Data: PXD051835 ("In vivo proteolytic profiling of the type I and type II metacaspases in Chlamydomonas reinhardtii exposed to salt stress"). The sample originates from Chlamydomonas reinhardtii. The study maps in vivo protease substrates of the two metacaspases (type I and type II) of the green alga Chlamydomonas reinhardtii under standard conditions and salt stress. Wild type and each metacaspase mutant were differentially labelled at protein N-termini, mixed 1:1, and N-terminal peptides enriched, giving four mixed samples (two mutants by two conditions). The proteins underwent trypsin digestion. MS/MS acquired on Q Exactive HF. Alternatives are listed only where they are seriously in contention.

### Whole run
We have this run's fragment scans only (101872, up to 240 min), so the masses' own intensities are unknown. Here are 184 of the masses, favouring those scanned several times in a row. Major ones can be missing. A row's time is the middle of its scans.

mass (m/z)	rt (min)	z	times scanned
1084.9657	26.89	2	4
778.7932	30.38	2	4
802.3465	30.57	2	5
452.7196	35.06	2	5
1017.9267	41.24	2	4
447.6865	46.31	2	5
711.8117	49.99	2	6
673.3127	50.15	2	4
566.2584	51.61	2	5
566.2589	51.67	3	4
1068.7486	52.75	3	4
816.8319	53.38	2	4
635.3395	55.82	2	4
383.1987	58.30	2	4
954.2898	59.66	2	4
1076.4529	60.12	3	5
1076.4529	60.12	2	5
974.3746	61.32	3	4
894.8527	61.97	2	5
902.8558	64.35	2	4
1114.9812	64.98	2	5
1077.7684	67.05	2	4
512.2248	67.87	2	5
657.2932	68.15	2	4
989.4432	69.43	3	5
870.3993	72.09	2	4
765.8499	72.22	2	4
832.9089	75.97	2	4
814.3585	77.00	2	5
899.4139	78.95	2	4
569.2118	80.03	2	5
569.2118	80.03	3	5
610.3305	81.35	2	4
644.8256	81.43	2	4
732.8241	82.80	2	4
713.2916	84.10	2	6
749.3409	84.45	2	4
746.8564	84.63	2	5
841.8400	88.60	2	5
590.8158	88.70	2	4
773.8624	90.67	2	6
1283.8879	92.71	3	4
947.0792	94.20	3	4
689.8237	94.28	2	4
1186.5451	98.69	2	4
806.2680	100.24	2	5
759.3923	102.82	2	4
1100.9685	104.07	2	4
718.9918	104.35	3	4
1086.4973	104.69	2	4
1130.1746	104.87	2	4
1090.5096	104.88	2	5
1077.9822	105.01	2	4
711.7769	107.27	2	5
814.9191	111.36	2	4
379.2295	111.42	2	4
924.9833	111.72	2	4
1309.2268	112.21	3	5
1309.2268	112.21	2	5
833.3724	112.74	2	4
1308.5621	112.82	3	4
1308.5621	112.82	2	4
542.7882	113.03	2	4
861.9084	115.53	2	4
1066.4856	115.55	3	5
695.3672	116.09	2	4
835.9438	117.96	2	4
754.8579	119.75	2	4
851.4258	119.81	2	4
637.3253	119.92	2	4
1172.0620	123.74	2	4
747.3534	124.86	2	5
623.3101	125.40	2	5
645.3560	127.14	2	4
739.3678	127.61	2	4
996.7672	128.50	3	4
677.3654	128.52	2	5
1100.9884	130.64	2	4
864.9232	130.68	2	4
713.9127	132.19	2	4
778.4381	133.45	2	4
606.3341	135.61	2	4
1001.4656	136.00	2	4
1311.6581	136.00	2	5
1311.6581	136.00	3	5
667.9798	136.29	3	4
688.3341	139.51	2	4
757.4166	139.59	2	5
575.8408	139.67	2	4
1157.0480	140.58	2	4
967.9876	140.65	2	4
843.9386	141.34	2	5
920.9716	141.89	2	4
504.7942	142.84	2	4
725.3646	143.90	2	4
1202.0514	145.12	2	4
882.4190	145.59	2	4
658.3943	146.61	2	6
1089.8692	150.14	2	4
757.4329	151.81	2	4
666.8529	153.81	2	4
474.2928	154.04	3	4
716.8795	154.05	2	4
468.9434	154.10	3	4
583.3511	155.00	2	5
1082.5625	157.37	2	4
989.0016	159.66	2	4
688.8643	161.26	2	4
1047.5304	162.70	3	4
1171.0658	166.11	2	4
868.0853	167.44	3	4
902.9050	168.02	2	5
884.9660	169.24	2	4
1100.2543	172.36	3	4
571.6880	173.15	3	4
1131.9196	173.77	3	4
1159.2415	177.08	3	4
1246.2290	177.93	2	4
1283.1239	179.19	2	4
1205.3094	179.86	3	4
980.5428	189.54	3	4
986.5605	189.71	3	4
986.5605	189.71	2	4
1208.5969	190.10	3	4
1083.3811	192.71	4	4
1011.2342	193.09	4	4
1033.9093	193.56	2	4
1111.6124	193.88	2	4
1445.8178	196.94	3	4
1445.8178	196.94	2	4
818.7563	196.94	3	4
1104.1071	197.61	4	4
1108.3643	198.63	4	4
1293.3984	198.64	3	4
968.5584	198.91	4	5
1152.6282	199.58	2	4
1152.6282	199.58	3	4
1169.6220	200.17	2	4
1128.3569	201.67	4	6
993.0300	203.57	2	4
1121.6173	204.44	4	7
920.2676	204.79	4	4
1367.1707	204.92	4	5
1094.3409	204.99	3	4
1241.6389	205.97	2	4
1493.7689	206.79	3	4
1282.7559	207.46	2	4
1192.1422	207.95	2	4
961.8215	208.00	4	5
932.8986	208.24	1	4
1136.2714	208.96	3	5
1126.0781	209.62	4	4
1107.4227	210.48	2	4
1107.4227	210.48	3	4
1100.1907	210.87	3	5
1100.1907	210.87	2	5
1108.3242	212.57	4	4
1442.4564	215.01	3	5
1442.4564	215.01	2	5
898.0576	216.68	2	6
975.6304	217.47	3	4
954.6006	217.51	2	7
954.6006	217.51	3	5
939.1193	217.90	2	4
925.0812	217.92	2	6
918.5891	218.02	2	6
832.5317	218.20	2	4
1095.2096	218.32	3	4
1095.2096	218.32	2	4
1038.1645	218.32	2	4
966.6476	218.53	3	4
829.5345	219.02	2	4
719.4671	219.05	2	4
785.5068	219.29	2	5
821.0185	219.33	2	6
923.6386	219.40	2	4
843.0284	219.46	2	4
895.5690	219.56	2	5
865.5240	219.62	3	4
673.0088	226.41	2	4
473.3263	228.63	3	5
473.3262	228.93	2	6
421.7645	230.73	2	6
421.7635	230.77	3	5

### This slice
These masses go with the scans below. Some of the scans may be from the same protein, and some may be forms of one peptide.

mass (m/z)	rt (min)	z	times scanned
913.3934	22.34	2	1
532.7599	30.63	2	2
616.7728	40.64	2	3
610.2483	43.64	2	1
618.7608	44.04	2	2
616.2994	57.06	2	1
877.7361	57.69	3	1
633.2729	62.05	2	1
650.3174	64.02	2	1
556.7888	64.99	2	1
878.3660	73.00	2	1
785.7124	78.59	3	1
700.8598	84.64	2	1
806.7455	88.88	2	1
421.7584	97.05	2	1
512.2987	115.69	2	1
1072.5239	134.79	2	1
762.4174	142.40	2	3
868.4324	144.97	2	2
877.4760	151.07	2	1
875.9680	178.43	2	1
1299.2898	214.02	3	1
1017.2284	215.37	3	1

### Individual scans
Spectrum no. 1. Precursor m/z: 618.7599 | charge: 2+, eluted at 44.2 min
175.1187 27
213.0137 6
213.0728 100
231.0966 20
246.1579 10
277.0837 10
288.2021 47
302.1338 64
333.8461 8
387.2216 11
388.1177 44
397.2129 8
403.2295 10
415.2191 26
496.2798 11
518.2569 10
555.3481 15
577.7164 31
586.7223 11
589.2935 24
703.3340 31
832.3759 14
Possible identities:
- QEM[Oxidation]ENADDIR: 0.99
Peak annotations:
175.1187: y1
288.2021: y2
403.2295: y3
518.2569: y4
589.2935: y5
703.3340: y6
832.3759: y7
388.1177: b3-NH3

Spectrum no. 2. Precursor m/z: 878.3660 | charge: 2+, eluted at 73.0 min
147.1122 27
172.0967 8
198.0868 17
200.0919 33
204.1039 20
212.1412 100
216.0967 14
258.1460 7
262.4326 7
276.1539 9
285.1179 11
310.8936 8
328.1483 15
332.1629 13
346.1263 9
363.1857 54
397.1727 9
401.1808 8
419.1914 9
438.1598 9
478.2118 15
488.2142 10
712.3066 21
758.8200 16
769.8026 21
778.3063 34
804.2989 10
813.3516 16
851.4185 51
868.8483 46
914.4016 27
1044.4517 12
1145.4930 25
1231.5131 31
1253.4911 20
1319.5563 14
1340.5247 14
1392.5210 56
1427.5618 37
Possible identities:
- AEQSSSTETTSFDSEK, carrying a sodium ion in place of a proton (+21.982 Da) at an undetermined site: 0.90
Peak annotations:
147.1122: y1
276.1539: y2
363.1857: y3
478.2118: y4
712.3066: y6
813.3516: y7
914.4016: y8
1253.4911: y11
1340.5247: y12
1427.5618: y13
778.3063: y14^2+
258.1460: y2-H2O
769.8026: y14-NH3^2+

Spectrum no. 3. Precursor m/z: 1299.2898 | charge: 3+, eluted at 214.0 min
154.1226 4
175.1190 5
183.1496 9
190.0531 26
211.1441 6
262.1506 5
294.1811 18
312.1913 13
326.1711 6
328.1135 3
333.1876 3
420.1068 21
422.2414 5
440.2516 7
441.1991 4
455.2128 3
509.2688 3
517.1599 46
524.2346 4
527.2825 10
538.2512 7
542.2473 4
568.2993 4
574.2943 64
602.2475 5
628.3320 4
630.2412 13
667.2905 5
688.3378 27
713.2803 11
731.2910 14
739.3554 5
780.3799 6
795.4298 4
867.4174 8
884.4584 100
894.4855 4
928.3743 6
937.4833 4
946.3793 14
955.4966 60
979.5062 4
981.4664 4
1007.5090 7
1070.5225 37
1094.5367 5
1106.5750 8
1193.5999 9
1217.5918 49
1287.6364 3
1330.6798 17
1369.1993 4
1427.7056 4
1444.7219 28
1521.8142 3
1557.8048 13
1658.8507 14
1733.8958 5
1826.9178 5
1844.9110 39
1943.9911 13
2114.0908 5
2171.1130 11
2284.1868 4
Possible identities:
- [Acetyl]-M[Oxidation]DDPLTQSPDPLDELGGLVGETLNLFDAPVNPGSASR: 0.99
Peak annotations:
175.1190: y1
262.1506: y2
333.1876: y3
574.2943: y6
688.3378: y7
884.4584: y9
955.4966: y10
1070.5225: y11
1217.5918: y12
1330.6798: y13
1444.7219: y14
1557.8048: y15
1658.8507: y16
1844.9110: y18
1943.9911: y19
2114.0908: y21
2171.1130: y22
2284.1868: y23
190.0531: b1
420.1068: b3
517.1599: b4
630.2412: b5
731.2910: b6
946.3793: b8
937.4833: y10-H2O
1826.9178: y18-H2O
667.2905: b6-CH4SO
713.2803: b6-H2O
928.3743: b8-H2O
602.2475: a5
183.1496: PL-CO internal
211.1441: PL internal
294.1811: PLT-H2O internal
312.1913: PLT internal
326.1711: DPL internal
328.1135: DDP internal
440.2516: PLTQ internal
441.1991: DDPL internal
455.2128: PLDE internal
527.2825: PLTQS internal
538.2512: PDPLD internal
568.2993: PLDEL internal

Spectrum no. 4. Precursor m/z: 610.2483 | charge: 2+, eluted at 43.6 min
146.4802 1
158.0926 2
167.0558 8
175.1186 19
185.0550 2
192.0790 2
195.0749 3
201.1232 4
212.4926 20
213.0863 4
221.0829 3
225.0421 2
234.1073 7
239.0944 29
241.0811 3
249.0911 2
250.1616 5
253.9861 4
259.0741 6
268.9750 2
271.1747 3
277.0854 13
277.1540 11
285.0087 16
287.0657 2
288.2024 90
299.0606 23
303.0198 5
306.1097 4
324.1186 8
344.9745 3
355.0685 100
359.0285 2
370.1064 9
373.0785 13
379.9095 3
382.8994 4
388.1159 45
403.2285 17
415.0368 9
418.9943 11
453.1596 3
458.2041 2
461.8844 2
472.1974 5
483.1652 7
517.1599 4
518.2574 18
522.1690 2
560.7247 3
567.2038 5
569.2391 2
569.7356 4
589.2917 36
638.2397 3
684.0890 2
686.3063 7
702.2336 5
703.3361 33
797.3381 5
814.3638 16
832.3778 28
Compared with scan 1, the neutral mass is about 17.02 Da lighter. Recurring here: scan 1's y1, y2, y3, y4, y5, y6 and y7.
Possible identities:
- [Gln->pyro-Glu]-QEM[Oxidation]ENADDIR: 0.99
Peak annotations:
175.1186: y1
288.2024: y2
403.2285: y3
518.2574: y4
589.2917: y5
703.3361: y6
832.3778: y7
241.0811: b2
388.1159: b3
517.1599: b4
702.2336: b6
158.0926: y1-NH3
271.1747: y2-NH3
686.3063: y6-NH3
814.3638: y7-H2O
324.1186: b3-CH4SO
370.1064: b3-H2O
453.1596: b4-CH4SO
567.2038: b5-CH4SO
638.2397: b6-CH4SO
213.0863: a2
249.0911: EM[Oxidation]-CO internal
259.0741: EM[Oxidation]-H2O internal
277.0854: EM[Oxidation] internal

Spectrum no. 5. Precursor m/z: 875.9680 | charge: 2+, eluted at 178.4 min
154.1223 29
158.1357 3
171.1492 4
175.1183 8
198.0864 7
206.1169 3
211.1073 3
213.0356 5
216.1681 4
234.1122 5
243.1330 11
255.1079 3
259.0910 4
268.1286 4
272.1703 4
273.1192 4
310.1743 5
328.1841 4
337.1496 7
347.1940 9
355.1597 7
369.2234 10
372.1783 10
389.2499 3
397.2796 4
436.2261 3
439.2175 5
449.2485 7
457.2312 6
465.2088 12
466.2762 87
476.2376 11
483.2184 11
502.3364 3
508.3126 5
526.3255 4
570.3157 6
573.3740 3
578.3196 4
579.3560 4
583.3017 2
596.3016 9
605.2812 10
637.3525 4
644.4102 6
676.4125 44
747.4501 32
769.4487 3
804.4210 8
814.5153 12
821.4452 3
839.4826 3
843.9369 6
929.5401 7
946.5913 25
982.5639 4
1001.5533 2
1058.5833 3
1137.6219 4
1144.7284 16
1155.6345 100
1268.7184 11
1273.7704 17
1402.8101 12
Possible identities:
- [Gln->pyro-Glu]-QVGSQLPEDGIAALLTR: 0.99
Peak annotations:
175.1183: y1
389.2499: y3
502.3364: y4
573.3740: y5
644.4102: y6
814.5153: y8
929.5401: y9
1058.5833: y10
1155.6345: y11
578.3196: y11^2+
1268.7184: y12
211.1073: b2
268.1286: b3
355.1597: b4
483.2184: b5
596.3016: b6
1137.6219: y11-H2O
337.1496: b4-H2O
465.2088: b5-H2O
255.1079: GSQ-H2O internal
273.1192: GSQ internal

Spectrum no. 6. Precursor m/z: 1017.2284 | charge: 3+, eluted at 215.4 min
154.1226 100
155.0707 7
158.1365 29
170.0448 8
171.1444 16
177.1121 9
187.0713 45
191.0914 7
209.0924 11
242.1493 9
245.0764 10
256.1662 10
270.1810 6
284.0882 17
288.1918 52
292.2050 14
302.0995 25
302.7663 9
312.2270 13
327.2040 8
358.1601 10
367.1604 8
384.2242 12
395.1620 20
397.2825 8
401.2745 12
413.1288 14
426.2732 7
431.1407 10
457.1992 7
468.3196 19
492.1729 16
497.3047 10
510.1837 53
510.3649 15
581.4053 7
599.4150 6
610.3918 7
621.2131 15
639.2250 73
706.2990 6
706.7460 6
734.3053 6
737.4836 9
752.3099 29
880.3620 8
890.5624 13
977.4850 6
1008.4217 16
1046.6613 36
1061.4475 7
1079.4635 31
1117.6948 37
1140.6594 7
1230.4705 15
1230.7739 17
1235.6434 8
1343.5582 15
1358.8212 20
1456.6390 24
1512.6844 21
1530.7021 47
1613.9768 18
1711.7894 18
Possible identities: no confident match

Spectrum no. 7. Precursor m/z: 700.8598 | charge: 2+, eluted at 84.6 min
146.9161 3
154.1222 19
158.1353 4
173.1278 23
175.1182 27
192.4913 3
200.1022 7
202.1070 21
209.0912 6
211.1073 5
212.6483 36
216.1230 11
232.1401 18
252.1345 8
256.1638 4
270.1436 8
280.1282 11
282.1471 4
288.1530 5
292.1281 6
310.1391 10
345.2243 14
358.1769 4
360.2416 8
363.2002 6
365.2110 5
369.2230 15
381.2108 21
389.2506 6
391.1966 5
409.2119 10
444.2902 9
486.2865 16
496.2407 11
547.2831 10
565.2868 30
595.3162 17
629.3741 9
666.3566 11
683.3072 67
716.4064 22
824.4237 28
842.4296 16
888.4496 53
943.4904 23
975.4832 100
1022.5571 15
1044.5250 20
Possible identities:
- QPTVSGDSGQVLGR: 0.99
Peak annotations:
175.1182: y1
232.1401: y2
345.2243: y3
444.2902: y4
629.3741: y6
716.4064: y7
888.4496: y9
975.4832: y10
209.0912: b2-NH3
310.1391: b3-NH3
409.2119: b4-NH3
496.2407: b5-NH3
270.1436: TVS-H2O internal
288.1530: TVS internal

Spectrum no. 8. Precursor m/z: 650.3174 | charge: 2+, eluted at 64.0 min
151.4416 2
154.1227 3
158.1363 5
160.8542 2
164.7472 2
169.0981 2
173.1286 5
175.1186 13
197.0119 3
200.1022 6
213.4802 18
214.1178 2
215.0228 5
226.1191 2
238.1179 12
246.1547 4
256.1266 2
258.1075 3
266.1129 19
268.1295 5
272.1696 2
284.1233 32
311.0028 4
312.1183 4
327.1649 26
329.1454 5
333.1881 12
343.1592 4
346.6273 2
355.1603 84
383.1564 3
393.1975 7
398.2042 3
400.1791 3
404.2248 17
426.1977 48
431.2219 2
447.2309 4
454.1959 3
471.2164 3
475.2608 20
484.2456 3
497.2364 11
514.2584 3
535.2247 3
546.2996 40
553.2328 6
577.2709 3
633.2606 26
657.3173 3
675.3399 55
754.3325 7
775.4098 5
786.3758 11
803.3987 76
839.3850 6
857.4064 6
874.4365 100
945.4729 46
Possible identities:
- [Gln->pyro-Glu]-QTAAAAQEAAASAR: 0.99
Peak annotations:
175.1186: y1
246.1547: y2
333.1881: y3
404.2248: y4
475.2608: y5
546.2996: y6
675.3399: y7
803.3987: y8
874.4365: y9
945.4729: y10
284.1233: b3
355.1603: b4
426.1977: b5
497.2364: b6
754.3325: b8
786.3758: y8-NH3
393.1975: y8-H2O^2+
857.4064: y9-NH3
266.1129: b3-H2O
256.1266: a3
327.1649: a4
398.2042: a5
200.1022: AQ internal
214.1178: AAA internal
258.1075: QE internal
329.1454: AQE internal
343.1592: EAAA internal
400.1791: AAQE internal

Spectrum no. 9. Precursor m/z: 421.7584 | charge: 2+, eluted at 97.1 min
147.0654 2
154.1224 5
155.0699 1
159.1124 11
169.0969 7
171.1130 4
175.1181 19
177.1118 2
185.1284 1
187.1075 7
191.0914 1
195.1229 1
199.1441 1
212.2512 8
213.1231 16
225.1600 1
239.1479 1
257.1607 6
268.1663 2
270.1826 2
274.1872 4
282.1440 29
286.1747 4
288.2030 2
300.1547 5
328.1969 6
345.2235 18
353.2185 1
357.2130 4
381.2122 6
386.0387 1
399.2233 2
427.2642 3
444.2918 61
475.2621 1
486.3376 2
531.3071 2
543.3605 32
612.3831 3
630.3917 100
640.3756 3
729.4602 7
Possible identities:
- [Acetyl]-AVSVVAVR: 0.99
Peak annotations:
175.1181: y1
274.1872: y2
345.2235: y3
444.2918: y4
543.3605: y5
630.3917: y6
729.4602: y7
213.1231: b2
300.1547: b3
399.2233: b4
257.1607: y2-NH3
328.1969: y3-NH3
427.2642: y4-NH3
612.3831: y6-H2O
282.1440: b3-H2O
381.2122: b4-H2O
185.1284: a2
159.1124: VS-CO internal
169.0969: VS-H2O internal
171.1130: VA internal
187.1075: VS internal
199.1441: VV internal
268.1663: VSV-H2O internal
270.1826: VVA internal
286.1747: VSV internal
357.2130: SVVA internal

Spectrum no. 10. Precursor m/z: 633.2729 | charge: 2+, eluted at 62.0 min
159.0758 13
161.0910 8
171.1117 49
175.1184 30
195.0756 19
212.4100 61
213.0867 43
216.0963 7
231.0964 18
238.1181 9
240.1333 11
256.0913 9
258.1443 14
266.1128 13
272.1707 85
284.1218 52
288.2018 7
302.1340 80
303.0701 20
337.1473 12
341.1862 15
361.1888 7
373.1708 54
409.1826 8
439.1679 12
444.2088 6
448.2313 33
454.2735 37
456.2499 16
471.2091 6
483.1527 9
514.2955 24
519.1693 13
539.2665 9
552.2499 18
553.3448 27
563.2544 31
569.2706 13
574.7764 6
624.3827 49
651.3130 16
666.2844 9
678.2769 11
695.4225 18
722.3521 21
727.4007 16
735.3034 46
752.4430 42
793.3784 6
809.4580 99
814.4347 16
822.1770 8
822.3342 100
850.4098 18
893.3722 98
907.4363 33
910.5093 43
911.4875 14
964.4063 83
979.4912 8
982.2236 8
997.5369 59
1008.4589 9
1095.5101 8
Possible identities:
- [Acetyl]-STAAASGDDSWR: 0.99
Peak annotations:
175.1184: y1
448.2313: y3
563.2544: y4
678.2769: y5
735.3034: y6
822.3342: y7
893.3722: y8
964.4063: y9
231.0964: b2
302.1340: b3
373.1708: b4
444.2088: b5
213.0867: b2-H2O
284.1218: b3-H2O
216.0963: ASG internal

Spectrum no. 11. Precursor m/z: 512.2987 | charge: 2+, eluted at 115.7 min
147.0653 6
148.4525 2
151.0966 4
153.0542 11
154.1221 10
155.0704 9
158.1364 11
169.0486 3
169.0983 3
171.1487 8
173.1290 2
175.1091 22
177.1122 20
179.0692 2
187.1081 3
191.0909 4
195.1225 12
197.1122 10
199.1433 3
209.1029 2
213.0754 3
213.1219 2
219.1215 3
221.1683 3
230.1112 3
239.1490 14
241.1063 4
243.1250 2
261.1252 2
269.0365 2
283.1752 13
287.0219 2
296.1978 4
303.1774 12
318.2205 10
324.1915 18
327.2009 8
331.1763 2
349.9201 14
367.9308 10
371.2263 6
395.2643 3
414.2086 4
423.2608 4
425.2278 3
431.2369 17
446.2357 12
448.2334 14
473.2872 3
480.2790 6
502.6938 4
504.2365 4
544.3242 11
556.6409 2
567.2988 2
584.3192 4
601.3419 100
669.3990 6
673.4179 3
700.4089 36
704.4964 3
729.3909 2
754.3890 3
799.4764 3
Possible identities:
- [Gln->pyro-Glu]-QIVVGLQGAR: 0.99
Peak annotations:
303.1774: y3
431.2369: y4
544.3242: y5
601.3419: y6
700.4089: y7
799.4764: y8
324.1915: b3
423.2608: b4
480.2790: b5
414.2086: y4-NH3
584.3192: y6-NH3
296.1978: a3
395.2643: a4
171.1487: VV-CO internal
199.1433: VV internal

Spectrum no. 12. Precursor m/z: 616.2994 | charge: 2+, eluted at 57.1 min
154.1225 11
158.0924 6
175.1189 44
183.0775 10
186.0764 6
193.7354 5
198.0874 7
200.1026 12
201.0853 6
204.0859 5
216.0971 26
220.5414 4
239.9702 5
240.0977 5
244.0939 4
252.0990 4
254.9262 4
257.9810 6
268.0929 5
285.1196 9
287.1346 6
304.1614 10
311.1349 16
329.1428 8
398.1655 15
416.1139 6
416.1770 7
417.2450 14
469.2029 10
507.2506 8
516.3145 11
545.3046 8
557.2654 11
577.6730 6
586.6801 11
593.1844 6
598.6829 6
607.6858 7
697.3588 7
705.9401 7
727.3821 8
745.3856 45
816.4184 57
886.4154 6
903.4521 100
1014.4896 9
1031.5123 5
Possible identities:
- [Acetyl]-ASQSAEAQIER: 0.99
Peak annotations:
175.1189: y1
304.1614: y2
417.2450: y3
545.3046: y4
745.3856: y6
816.4184: y7
903.4521: y8
1031.5123: y9
201.0853: b2
329.1428: b3
416.1770: b4
158.0924: y1-NH3
287.1346: y2-NH3
886.4154: y8-NH3
1014.4896: y9-NH3
507.2506: y9-H2O^2+
183.0775: b2-H2O
311.1349: b3-H2O
398.1655: b4-H2O
469.2029: b5-H2O
198.0874: SQ-H2O internal
200.1026: AQ internal
216.0971: SQ internal

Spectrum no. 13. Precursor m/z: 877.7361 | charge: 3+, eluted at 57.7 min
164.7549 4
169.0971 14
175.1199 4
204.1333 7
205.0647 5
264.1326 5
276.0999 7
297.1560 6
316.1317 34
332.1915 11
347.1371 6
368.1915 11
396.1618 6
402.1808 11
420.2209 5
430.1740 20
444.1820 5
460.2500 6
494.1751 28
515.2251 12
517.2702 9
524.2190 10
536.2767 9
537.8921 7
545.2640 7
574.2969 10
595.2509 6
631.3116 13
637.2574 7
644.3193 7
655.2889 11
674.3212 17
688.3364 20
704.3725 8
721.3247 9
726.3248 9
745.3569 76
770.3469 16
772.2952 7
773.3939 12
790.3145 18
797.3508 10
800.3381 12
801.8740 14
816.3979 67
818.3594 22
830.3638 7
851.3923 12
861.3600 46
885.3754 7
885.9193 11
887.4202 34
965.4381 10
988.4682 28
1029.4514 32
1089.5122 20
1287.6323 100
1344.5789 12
Possible identities:
- GMAAM[Dioxidation]PGAAAPAPAM[Oxidation]PTTTAAGGGGGGAGAGK: 0.55
- GM[Dioxidation]AAMPGAAAPAPAM[Oxidation]PTTTAAGGGGGGAGAGK: 0.35
The peaks do not settle the modification site.
Peak annotations under the best match:
204.1333: y2
332.1915: y4
460.2500: y6
517.2702: y7
574.2969: y8
631.3116: y9
688.3364: y10
745.3569: y11
816.3979: y12
887.4202: y13
988.4682: y14
1089.5122: y15
545.2640: y15^2+
1287.6323: y17
644.3193: y17^2+
801.8740: y20^2+
885.9193: y22^2+
494.1751: b5
790.3145: b9
861.3600: b10
1029.4514: b12
1344.5789: b15
169.0971: AP internal
297.1560: PGAA internal
316.1317: PAM[Oxidation] internal
368.1915: PGAAA internal

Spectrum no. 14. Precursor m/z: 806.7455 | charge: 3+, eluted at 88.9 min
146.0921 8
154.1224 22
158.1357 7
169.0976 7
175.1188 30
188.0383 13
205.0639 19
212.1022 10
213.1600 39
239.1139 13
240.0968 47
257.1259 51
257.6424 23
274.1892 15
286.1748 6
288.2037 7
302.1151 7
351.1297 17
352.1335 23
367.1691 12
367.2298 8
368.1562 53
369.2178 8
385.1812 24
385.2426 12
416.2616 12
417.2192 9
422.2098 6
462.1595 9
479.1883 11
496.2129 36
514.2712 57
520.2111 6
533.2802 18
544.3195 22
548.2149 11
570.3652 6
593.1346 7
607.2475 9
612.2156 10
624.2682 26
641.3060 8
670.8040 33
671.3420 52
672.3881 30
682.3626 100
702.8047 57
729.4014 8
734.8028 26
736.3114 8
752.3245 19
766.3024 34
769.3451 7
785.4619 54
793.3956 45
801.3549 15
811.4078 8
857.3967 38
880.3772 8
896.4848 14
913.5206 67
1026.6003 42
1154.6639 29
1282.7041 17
Possible identities:
- [Gln->pyro-Glu]-QQQQQQQQQQQLQLQQQLR: 0.99
Peak annotations:
175.1188: y1
288.2037: y2
416.2616: y3
544.3195: y4
672.3881: y5
785.4619: y6
913.5206: y7
1026.6003: y8
1154.6639: y9
1282.7041: y10
240.0968: b2
368.1562: b3
496.2129: b4
624.2682: b5
752.3245: b6
880.3772: b7
896.4848: y7-NH3
351.1297: b3-NH3
479.1883: b4-NH3
607.2475: b5-NH3
212.1022: a2
385.1812: QQQ internal

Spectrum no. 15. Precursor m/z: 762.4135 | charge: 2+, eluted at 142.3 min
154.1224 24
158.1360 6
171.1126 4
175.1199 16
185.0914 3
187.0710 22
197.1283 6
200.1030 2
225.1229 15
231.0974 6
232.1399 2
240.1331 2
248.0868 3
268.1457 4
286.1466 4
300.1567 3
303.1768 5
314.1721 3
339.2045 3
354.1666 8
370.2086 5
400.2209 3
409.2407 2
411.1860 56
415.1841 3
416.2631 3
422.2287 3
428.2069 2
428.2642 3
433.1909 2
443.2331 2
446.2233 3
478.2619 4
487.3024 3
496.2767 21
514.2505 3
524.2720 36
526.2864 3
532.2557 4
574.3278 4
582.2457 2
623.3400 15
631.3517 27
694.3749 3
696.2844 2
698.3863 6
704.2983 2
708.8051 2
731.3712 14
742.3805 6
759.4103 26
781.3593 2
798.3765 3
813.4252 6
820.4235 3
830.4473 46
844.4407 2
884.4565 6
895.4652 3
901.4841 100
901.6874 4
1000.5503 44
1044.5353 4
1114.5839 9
Possible identities:
- [Gln->pyro-Glu]-QLEGLVAAQGSALQR: 0.99
Peak annotations:
175.1199: y1
303.1768: y2
416.2631: y3
487.3024: y4
574.3278: y5
631.3517: y6
759.4103: y7
830.4473: y8
901.4841: y9
1000.5503: y10
225.1229: b2
354.1666: b3
411.1860: b4
524.2720: b5
623.3400: b6
694.3749: b7
286.1466: y2-NH3
742.3805: y7-NH3
813.4252: y8-NH3
884.4565: y9-NH3
698.3863: y14-NH3^2+
197.1283: a2
496.2767: a5
171.1126: GL internal
187.0710: EG internal
200.1030: AQ internal
300.1567: LEG internal
370.2086: VAAQ internal
400.2209: SALQ internal

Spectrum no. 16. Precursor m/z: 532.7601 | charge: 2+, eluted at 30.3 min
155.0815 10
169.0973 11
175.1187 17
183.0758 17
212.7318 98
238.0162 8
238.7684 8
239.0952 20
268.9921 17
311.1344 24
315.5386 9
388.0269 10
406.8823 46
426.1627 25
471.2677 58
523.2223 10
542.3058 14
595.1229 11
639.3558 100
Possible identities:
- [Gln->pyro-Glu]-QAQDPAPAQR: 0.99
Peak annotations:
175.1187: y1
471.2677: y4
542.3058: y5
639.3558: y6
183.0758: b2
311.1344: b3
426.1627: b4
523.2223: b5
155.0815: a2
169.0973: PA internal

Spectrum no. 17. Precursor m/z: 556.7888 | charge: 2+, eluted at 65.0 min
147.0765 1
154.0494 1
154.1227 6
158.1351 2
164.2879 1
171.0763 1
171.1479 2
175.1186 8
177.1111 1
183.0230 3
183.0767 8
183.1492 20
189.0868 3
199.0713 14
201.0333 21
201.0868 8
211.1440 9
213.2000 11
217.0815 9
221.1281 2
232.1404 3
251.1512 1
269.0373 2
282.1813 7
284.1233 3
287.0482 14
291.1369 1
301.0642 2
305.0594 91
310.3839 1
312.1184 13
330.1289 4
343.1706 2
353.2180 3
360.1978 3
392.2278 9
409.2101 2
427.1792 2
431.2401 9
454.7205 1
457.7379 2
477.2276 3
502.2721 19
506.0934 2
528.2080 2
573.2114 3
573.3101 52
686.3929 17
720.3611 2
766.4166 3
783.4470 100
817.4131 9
Possible identities:
- [Acetyl]-ASEPIAAAQGR: 0.99
Peak annotations:
175.1186: y1
232.1404: y2
360.1978: y3
431.2401: y4
502.2721: y5
573.3101: y6
686.3929: y7
783.4470: y8
392.2278: y8^2+
201.0868: b2
330.1289: b3
427.1792: b4
343.1706: y3-NH3
766.4166: y8-NH3
183.0767: b2-H2O
312.1184: b3-H2O
183.1492: PI-CO internal
189.0868: SE-CO internal
199.0713: SE-H2O internal
211.1440: PI internal
217.0815: SE internal
282.1813: PIA internal
353.2180: PIAA internal

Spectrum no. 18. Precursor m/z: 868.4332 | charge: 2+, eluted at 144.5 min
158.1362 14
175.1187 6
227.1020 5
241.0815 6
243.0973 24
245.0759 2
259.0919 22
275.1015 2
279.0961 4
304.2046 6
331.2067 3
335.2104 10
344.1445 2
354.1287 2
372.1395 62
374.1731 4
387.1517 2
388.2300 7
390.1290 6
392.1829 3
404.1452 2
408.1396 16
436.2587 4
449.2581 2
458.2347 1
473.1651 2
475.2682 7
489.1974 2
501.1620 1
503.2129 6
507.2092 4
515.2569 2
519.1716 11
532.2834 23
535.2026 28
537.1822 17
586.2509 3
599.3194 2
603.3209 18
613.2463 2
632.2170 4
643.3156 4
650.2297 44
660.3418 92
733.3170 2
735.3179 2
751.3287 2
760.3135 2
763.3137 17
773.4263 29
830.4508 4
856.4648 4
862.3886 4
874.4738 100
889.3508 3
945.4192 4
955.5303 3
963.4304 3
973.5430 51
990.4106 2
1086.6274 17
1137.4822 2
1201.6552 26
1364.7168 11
Possible identities:
- [Acetyl]-AEEYDLVTLGAGSGGVR: 0.99
Peak annotations:
175.1187: y1
331.2067: y3
388.2300: y4
532.2834: y6
603.3209: y7
660.3418: y8
773.4263: y9
874.4738: y10
973.5430: y11
1086.6274: y12
1201.6552: y13
1364.7168: y14
243.0973: b2
372.1395: b3
535.2026: b4
650.2297: b5
763.3137: b6
862.3886: b7
963.4304: b8
458.2347: y5-NH3
515.2569: y6-NH3
643.3156: y8-NH3
856.4648: y10-H2O
955.5303: y11-H2O
354.1287: b3-H2O
632.2170: b5-H2O
945.4192: b8-H2O
344.1445: a3
507.2092: a4
735.3179: a6
241.0815: EE-H2O internal
259.0919: EE internal
279.0961: YD internal
390.1290: EYD-H2O internal
392.1829: YDL internal
408.1396: EYD internal
537.1822: EEYD internal

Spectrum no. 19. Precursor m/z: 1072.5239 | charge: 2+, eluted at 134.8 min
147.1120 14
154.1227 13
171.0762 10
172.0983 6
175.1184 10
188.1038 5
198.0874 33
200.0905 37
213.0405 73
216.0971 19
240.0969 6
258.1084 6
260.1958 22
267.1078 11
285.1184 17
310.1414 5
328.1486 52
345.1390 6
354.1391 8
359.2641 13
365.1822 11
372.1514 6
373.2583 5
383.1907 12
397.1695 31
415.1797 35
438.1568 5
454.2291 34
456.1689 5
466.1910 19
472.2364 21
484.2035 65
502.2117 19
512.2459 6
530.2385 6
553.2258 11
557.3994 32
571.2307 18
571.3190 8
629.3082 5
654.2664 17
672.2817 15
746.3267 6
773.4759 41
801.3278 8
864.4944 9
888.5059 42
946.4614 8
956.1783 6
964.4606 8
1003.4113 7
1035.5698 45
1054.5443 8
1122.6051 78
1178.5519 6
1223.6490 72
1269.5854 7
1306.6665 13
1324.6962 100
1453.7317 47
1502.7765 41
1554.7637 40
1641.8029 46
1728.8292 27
Against scan 2, the neutral mass is about 388.32 Da heavier. Recurring here: scan 2's y1. Moved by the same mass: that scan's y11 to 1641.8029 (y14 here), y12 to 1728.8292 (y15 here).
Possible identities:
- AEQSSSTETTSFDSEK[Butyryl]VLK: 0.90
Peak annotations:
147.1120: y1
260.1958: y2
359.2641: y3
557.3994: y4
773.4759: y6
888.5059: y7
1035.5698: y8
1122.6051: y9
1223.6490: y10
1324.6962: y11
1453.7317: y12
1554.7637: y13
1641.8029: y14
1728.8292: y15
188.1038: QS-CO internal
198.0874: QS-H2O internal
216.0971: QS internal
240.0969: EQ-H2O internal
258.1084: EQ internal
345.1390: EQS internal

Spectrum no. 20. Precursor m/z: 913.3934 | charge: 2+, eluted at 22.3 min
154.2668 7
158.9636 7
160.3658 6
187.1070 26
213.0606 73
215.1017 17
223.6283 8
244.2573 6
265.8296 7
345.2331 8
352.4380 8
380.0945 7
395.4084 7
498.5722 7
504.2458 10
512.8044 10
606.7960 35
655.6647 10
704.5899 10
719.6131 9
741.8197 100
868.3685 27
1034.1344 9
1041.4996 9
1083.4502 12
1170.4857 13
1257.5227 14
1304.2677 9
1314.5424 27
Possible identities:
- DVEPAGSSGSAGSSGSSSSGR: 0.90
Peak annotations:
868.3685: y10
1083.4502: y13
1170.4857: y14
1257.5227: y15
1314.5424: y16
741.8197: y18^2+
215.1017: b2
187.1070: a2

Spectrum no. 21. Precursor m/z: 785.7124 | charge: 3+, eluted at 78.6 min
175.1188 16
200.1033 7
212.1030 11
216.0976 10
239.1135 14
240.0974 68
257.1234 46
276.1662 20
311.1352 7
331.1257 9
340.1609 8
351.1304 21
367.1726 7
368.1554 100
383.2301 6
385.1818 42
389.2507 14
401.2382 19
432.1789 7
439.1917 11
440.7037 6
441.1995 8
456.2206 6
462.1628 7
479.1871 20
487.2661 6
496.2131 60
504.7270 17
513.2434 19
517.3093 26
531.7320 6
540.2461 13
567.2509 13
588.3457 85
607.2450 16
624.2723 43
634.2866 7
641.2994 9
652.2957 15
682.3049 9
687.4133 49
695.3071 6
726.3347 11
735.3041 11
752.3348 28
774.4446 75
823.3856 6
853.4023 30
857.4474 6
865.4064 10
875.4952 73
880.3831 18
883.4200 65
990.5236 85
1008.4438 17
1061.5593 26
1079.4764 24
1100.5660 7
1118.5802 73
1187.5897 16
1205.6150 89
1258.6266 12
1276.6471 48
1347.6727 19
Possible identities:
- [Gln->pyro-Glu]-QQQQQQQQAASGADTSVAQITR: 0.99
Peak annotations:
175.1188: y1
276.1662: y2
389.2507: y3
517.3093: y4
588.3457: y5
687.4133: y6
774.4446: y7
875.4952: y8
990.5236: y9
1061.5593: y10
1118.5802: y11
1205.6150: y12
1276.6471: y13
1347.6727: y14
240.0974: b2
368.1554: b3
496.2131: b4
624.2723: b5
752.3348: b6
880.3831: b7
1008.4438: b8
1079.4764: b9
1100.5660: y11-H2O
1187.5897: y12-H2O
1258.6266: y13-H2O
351.1304: b3-NH3
479.1871: b4-NH3
607.2450: b5-NH3
735.3041: b6-NH3
212.1030: a2
340.1609: a3
200.1033: QA internal
216.0976: ASG internal
257.1234: QQ internal
331.1257: SGAD internal
385.1818: QQQ internal
456.2206: QQQA internal
513.2434: QQQQ internal

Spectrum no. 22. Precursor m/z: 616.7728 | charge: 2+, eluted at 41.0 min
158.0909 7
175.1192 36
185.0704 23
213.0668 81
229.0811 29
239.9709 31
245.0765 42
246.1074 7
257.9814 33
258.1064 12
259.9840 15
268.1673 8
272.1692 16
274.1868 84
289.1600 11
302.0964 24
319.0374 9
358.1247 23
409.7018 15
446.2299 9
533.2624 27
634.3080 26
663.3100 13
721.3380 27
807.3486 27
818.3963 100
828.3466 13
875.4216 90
Possible identities:
- [Acetyl]-ADEGPSTSGDVR: 0.99
Peak annotations:
175.1192: y1
274.1868: y2
446.2299: y4
533.2624: y5
634.3080: y6
721.3380: y7
818.3963: y8
409.7018: y8^2+
875.4216: y9
229.0811: b2
358.1247: b3
158.0909: y1-NH3
245.0765: DE internal
246.1074: TSG internal
302.0964: DEG internal

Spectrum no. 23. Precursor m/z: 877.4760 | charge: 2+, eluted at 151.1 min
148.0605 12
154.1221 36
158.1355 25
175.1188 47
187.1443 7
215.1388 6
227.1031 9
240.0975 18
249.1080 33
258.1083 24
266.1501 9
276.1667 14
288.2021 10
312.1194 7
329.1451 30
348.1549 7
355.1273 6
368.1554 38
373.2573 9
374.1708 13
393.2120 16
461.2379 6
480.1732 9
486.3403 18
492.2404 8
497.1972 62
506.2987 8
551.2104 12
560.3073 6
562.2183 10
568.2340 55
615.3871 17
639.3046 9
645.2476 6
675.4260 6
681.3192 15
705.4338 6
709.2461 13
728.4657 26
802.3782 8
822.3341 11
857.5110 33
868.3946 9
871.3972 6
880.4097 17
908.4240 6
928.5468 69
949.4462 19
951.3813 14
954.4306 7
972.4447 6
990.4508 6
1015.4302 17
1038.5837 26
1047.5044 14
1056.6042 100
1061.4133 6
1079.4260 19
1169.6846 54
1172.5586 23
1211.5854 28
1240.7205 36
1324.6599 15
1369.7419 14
Possible identities:
- QQQEAIQAELELK[Butyryl]R: 0.90
Peak annotations:
175.1188: y1
373.2573: y2
486.3403: y3
615.3871: y4
728.4657: y5
857.5110: y6
928.5468: y7
1056.6042: y8
1169.6846: y9
1240.7205: y10
1038.5837: y8-H2O
240.0975: b2-NH3
368.1554: b3-NH3
497.1972: b4-NH3
568.2340: b5-NH3
681.3192: b6-NH3
880.4097: b8-NH3
258.1083: QE internal
329.1451: QEA internal

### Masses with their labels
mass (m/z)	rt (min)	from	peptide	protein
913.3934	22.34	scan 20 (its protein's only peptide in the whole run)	DVEPAGSSGSAGSSGSSSSGR	Methyltransferase type 11 domain-containing protein (A0A2K3DKI9) (rests on one peptide)
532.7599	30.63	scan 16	[Gln->pyro-Glu]-QAQDPAPAQR	PWI domain-containing protein (A0A2K3CV89)
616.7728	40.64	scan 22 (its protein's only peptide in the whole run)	[Acetyl]-ADEGPSTSGDVR	Uncharacterized protein (A8J1J9) (rests on one peptide)
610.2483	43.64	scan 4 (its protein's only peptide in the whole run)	[Gln->pyro-Glu]-QEM[Oxidation]ENADDIR	Golgi apparatus protein 1 (A0A2K3D2H8) (rests on one peptide)
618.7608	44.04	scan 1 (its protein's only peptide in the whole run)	QEM[Oxidation]ENADDIR	Golgi apparatus protein 1 (A0A2K3D2H8) (rests on one peptide)
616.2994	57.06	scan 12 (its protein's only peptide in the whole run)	[Acetyl]-ASQSAEAQIER	Homologous-pairing protein 2 homolog (A8J273) (rests on one peptide)
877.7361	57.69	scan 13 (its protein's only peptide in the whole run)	GMAAM[Dioxidation]PGAAAPAPAM[Oxidation]PTTTAAGGGGGGAGAGK (site uncertain)	BZIP domain-containing protein (A0A2K3CSZ7) (rests on one peptide)
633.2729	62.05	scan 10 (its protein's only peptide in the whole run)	[Acetyl]-STAAASGDDSWR	CoA-binding domain-containing protein (A8JEX6) (rests on one peptide)
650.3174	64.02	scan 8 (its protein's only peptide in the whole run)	[Gln->pyro-Glu]-QTAAAAQEAAASAR	TATA element modulatory factor 1 TATA binding domain-containing protein (A0A2K3DY39) (rests on one peptide)
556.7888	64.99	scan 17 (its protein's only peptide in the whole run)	[Acetyl]-ASEPIAAAQGR	Acyl-CoA oxidase (A0A2K3CS90) (rests on one peptide)
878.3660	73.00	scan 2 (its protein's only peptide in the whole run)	AEQSSSTETTSFDSEK with a sodium ion in place of a proton (+21.982 Da); the site is not settled	Cyanobacterial aminoacyl-tRNA synthetase CAAD domain-containing protein (A0A2K3DRS1) (rests on one peptide)
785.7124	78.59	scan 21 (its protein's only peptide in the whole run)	[Gln->pyro-Glu]-QQQQQQQQAASGADTSVAQITR	Methyltransferase domain-containing protein (A0A2K3E2E6) (rests on one peptide)
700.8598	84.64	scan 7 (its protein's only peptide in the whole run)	QPTVSGDSGQVLGR	Clp R domain-containing protein (A0A2K3E193) (rests on one peptide)
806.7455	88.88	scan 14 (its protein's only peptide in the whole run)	[Gln->pyro-Glu]-QQQQQQQQQQQLQLQQQLR	AP2/ERF domain-containing protein (A0A2K3DLG6) (rests on one peptide)
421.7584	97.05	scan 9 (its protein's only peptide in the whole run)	[Acetyl]-AVSVVAVR	Uncharacterized protein (A8IZD4) (rests on one peptide)
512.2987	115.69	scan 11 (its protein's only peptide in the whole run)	[Gln->pyro-Glu]-QIVVGLQGAR	DNA helicase (A0A2K3DAL4) (rests on one peptide)
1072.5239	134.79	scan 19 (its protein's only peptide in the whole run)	AEQSSSTETTSFDSEK[Butyryl]VLK	Cyanobacterial aminoacyl-tRNA synthetase CAAD domain-containing protein (A0A2K3DRS1) (rests on one peptide)
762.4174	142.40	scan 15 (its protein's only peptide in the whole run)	[Gln->pyro-Glu]-QLEGLVAAQGSALQR	non-specific serine/threonine protein kinase (A0A2K3DJ59) (rests on one peptide)
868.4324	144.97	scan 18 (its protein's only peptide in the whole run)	[Acetyl]-AEEYDLVTLGAGSGGVR	glutathione-disulfide reductase (A0A2K3DMT3) (rests on one peptide)
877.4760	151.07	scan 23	QQQEAIQAELELK[Butyryl]R	PWI domain-containing protein (A0A2K3CV89)
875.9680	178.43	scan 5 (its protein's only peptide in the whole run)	[Gln->pyro-Glu]-QVGSQLPEDGIAALLTR	Uncharacterized protein (A8HRH3) (rests on one peptide)
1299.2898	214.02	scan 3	[Acetyl]-M[Oxidation]DDPLTQSPDPLDELGGLVGETLNLFDAPVNPGSASR	PX domain-containing protein (A0A2K3DJJ2)
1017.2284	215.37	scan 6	unassigned	-

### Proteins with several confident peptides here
- Scans 2 and 19: 2 peptides of Cyanobacterial aminoacyl-tRNA synthetase CAAD domain-containing protein (CHLRE_05g233950v5, A0A2K3DRS1). These scans cover residues 40-58 of its 144 residues.
- Scans 16 and 23: 2 peptides of PWI domain-containing protein (CHLRE_16g678050v5, A0A2K3CV89). These scans cover residues 141-154 and 390-399 of its 529 residues.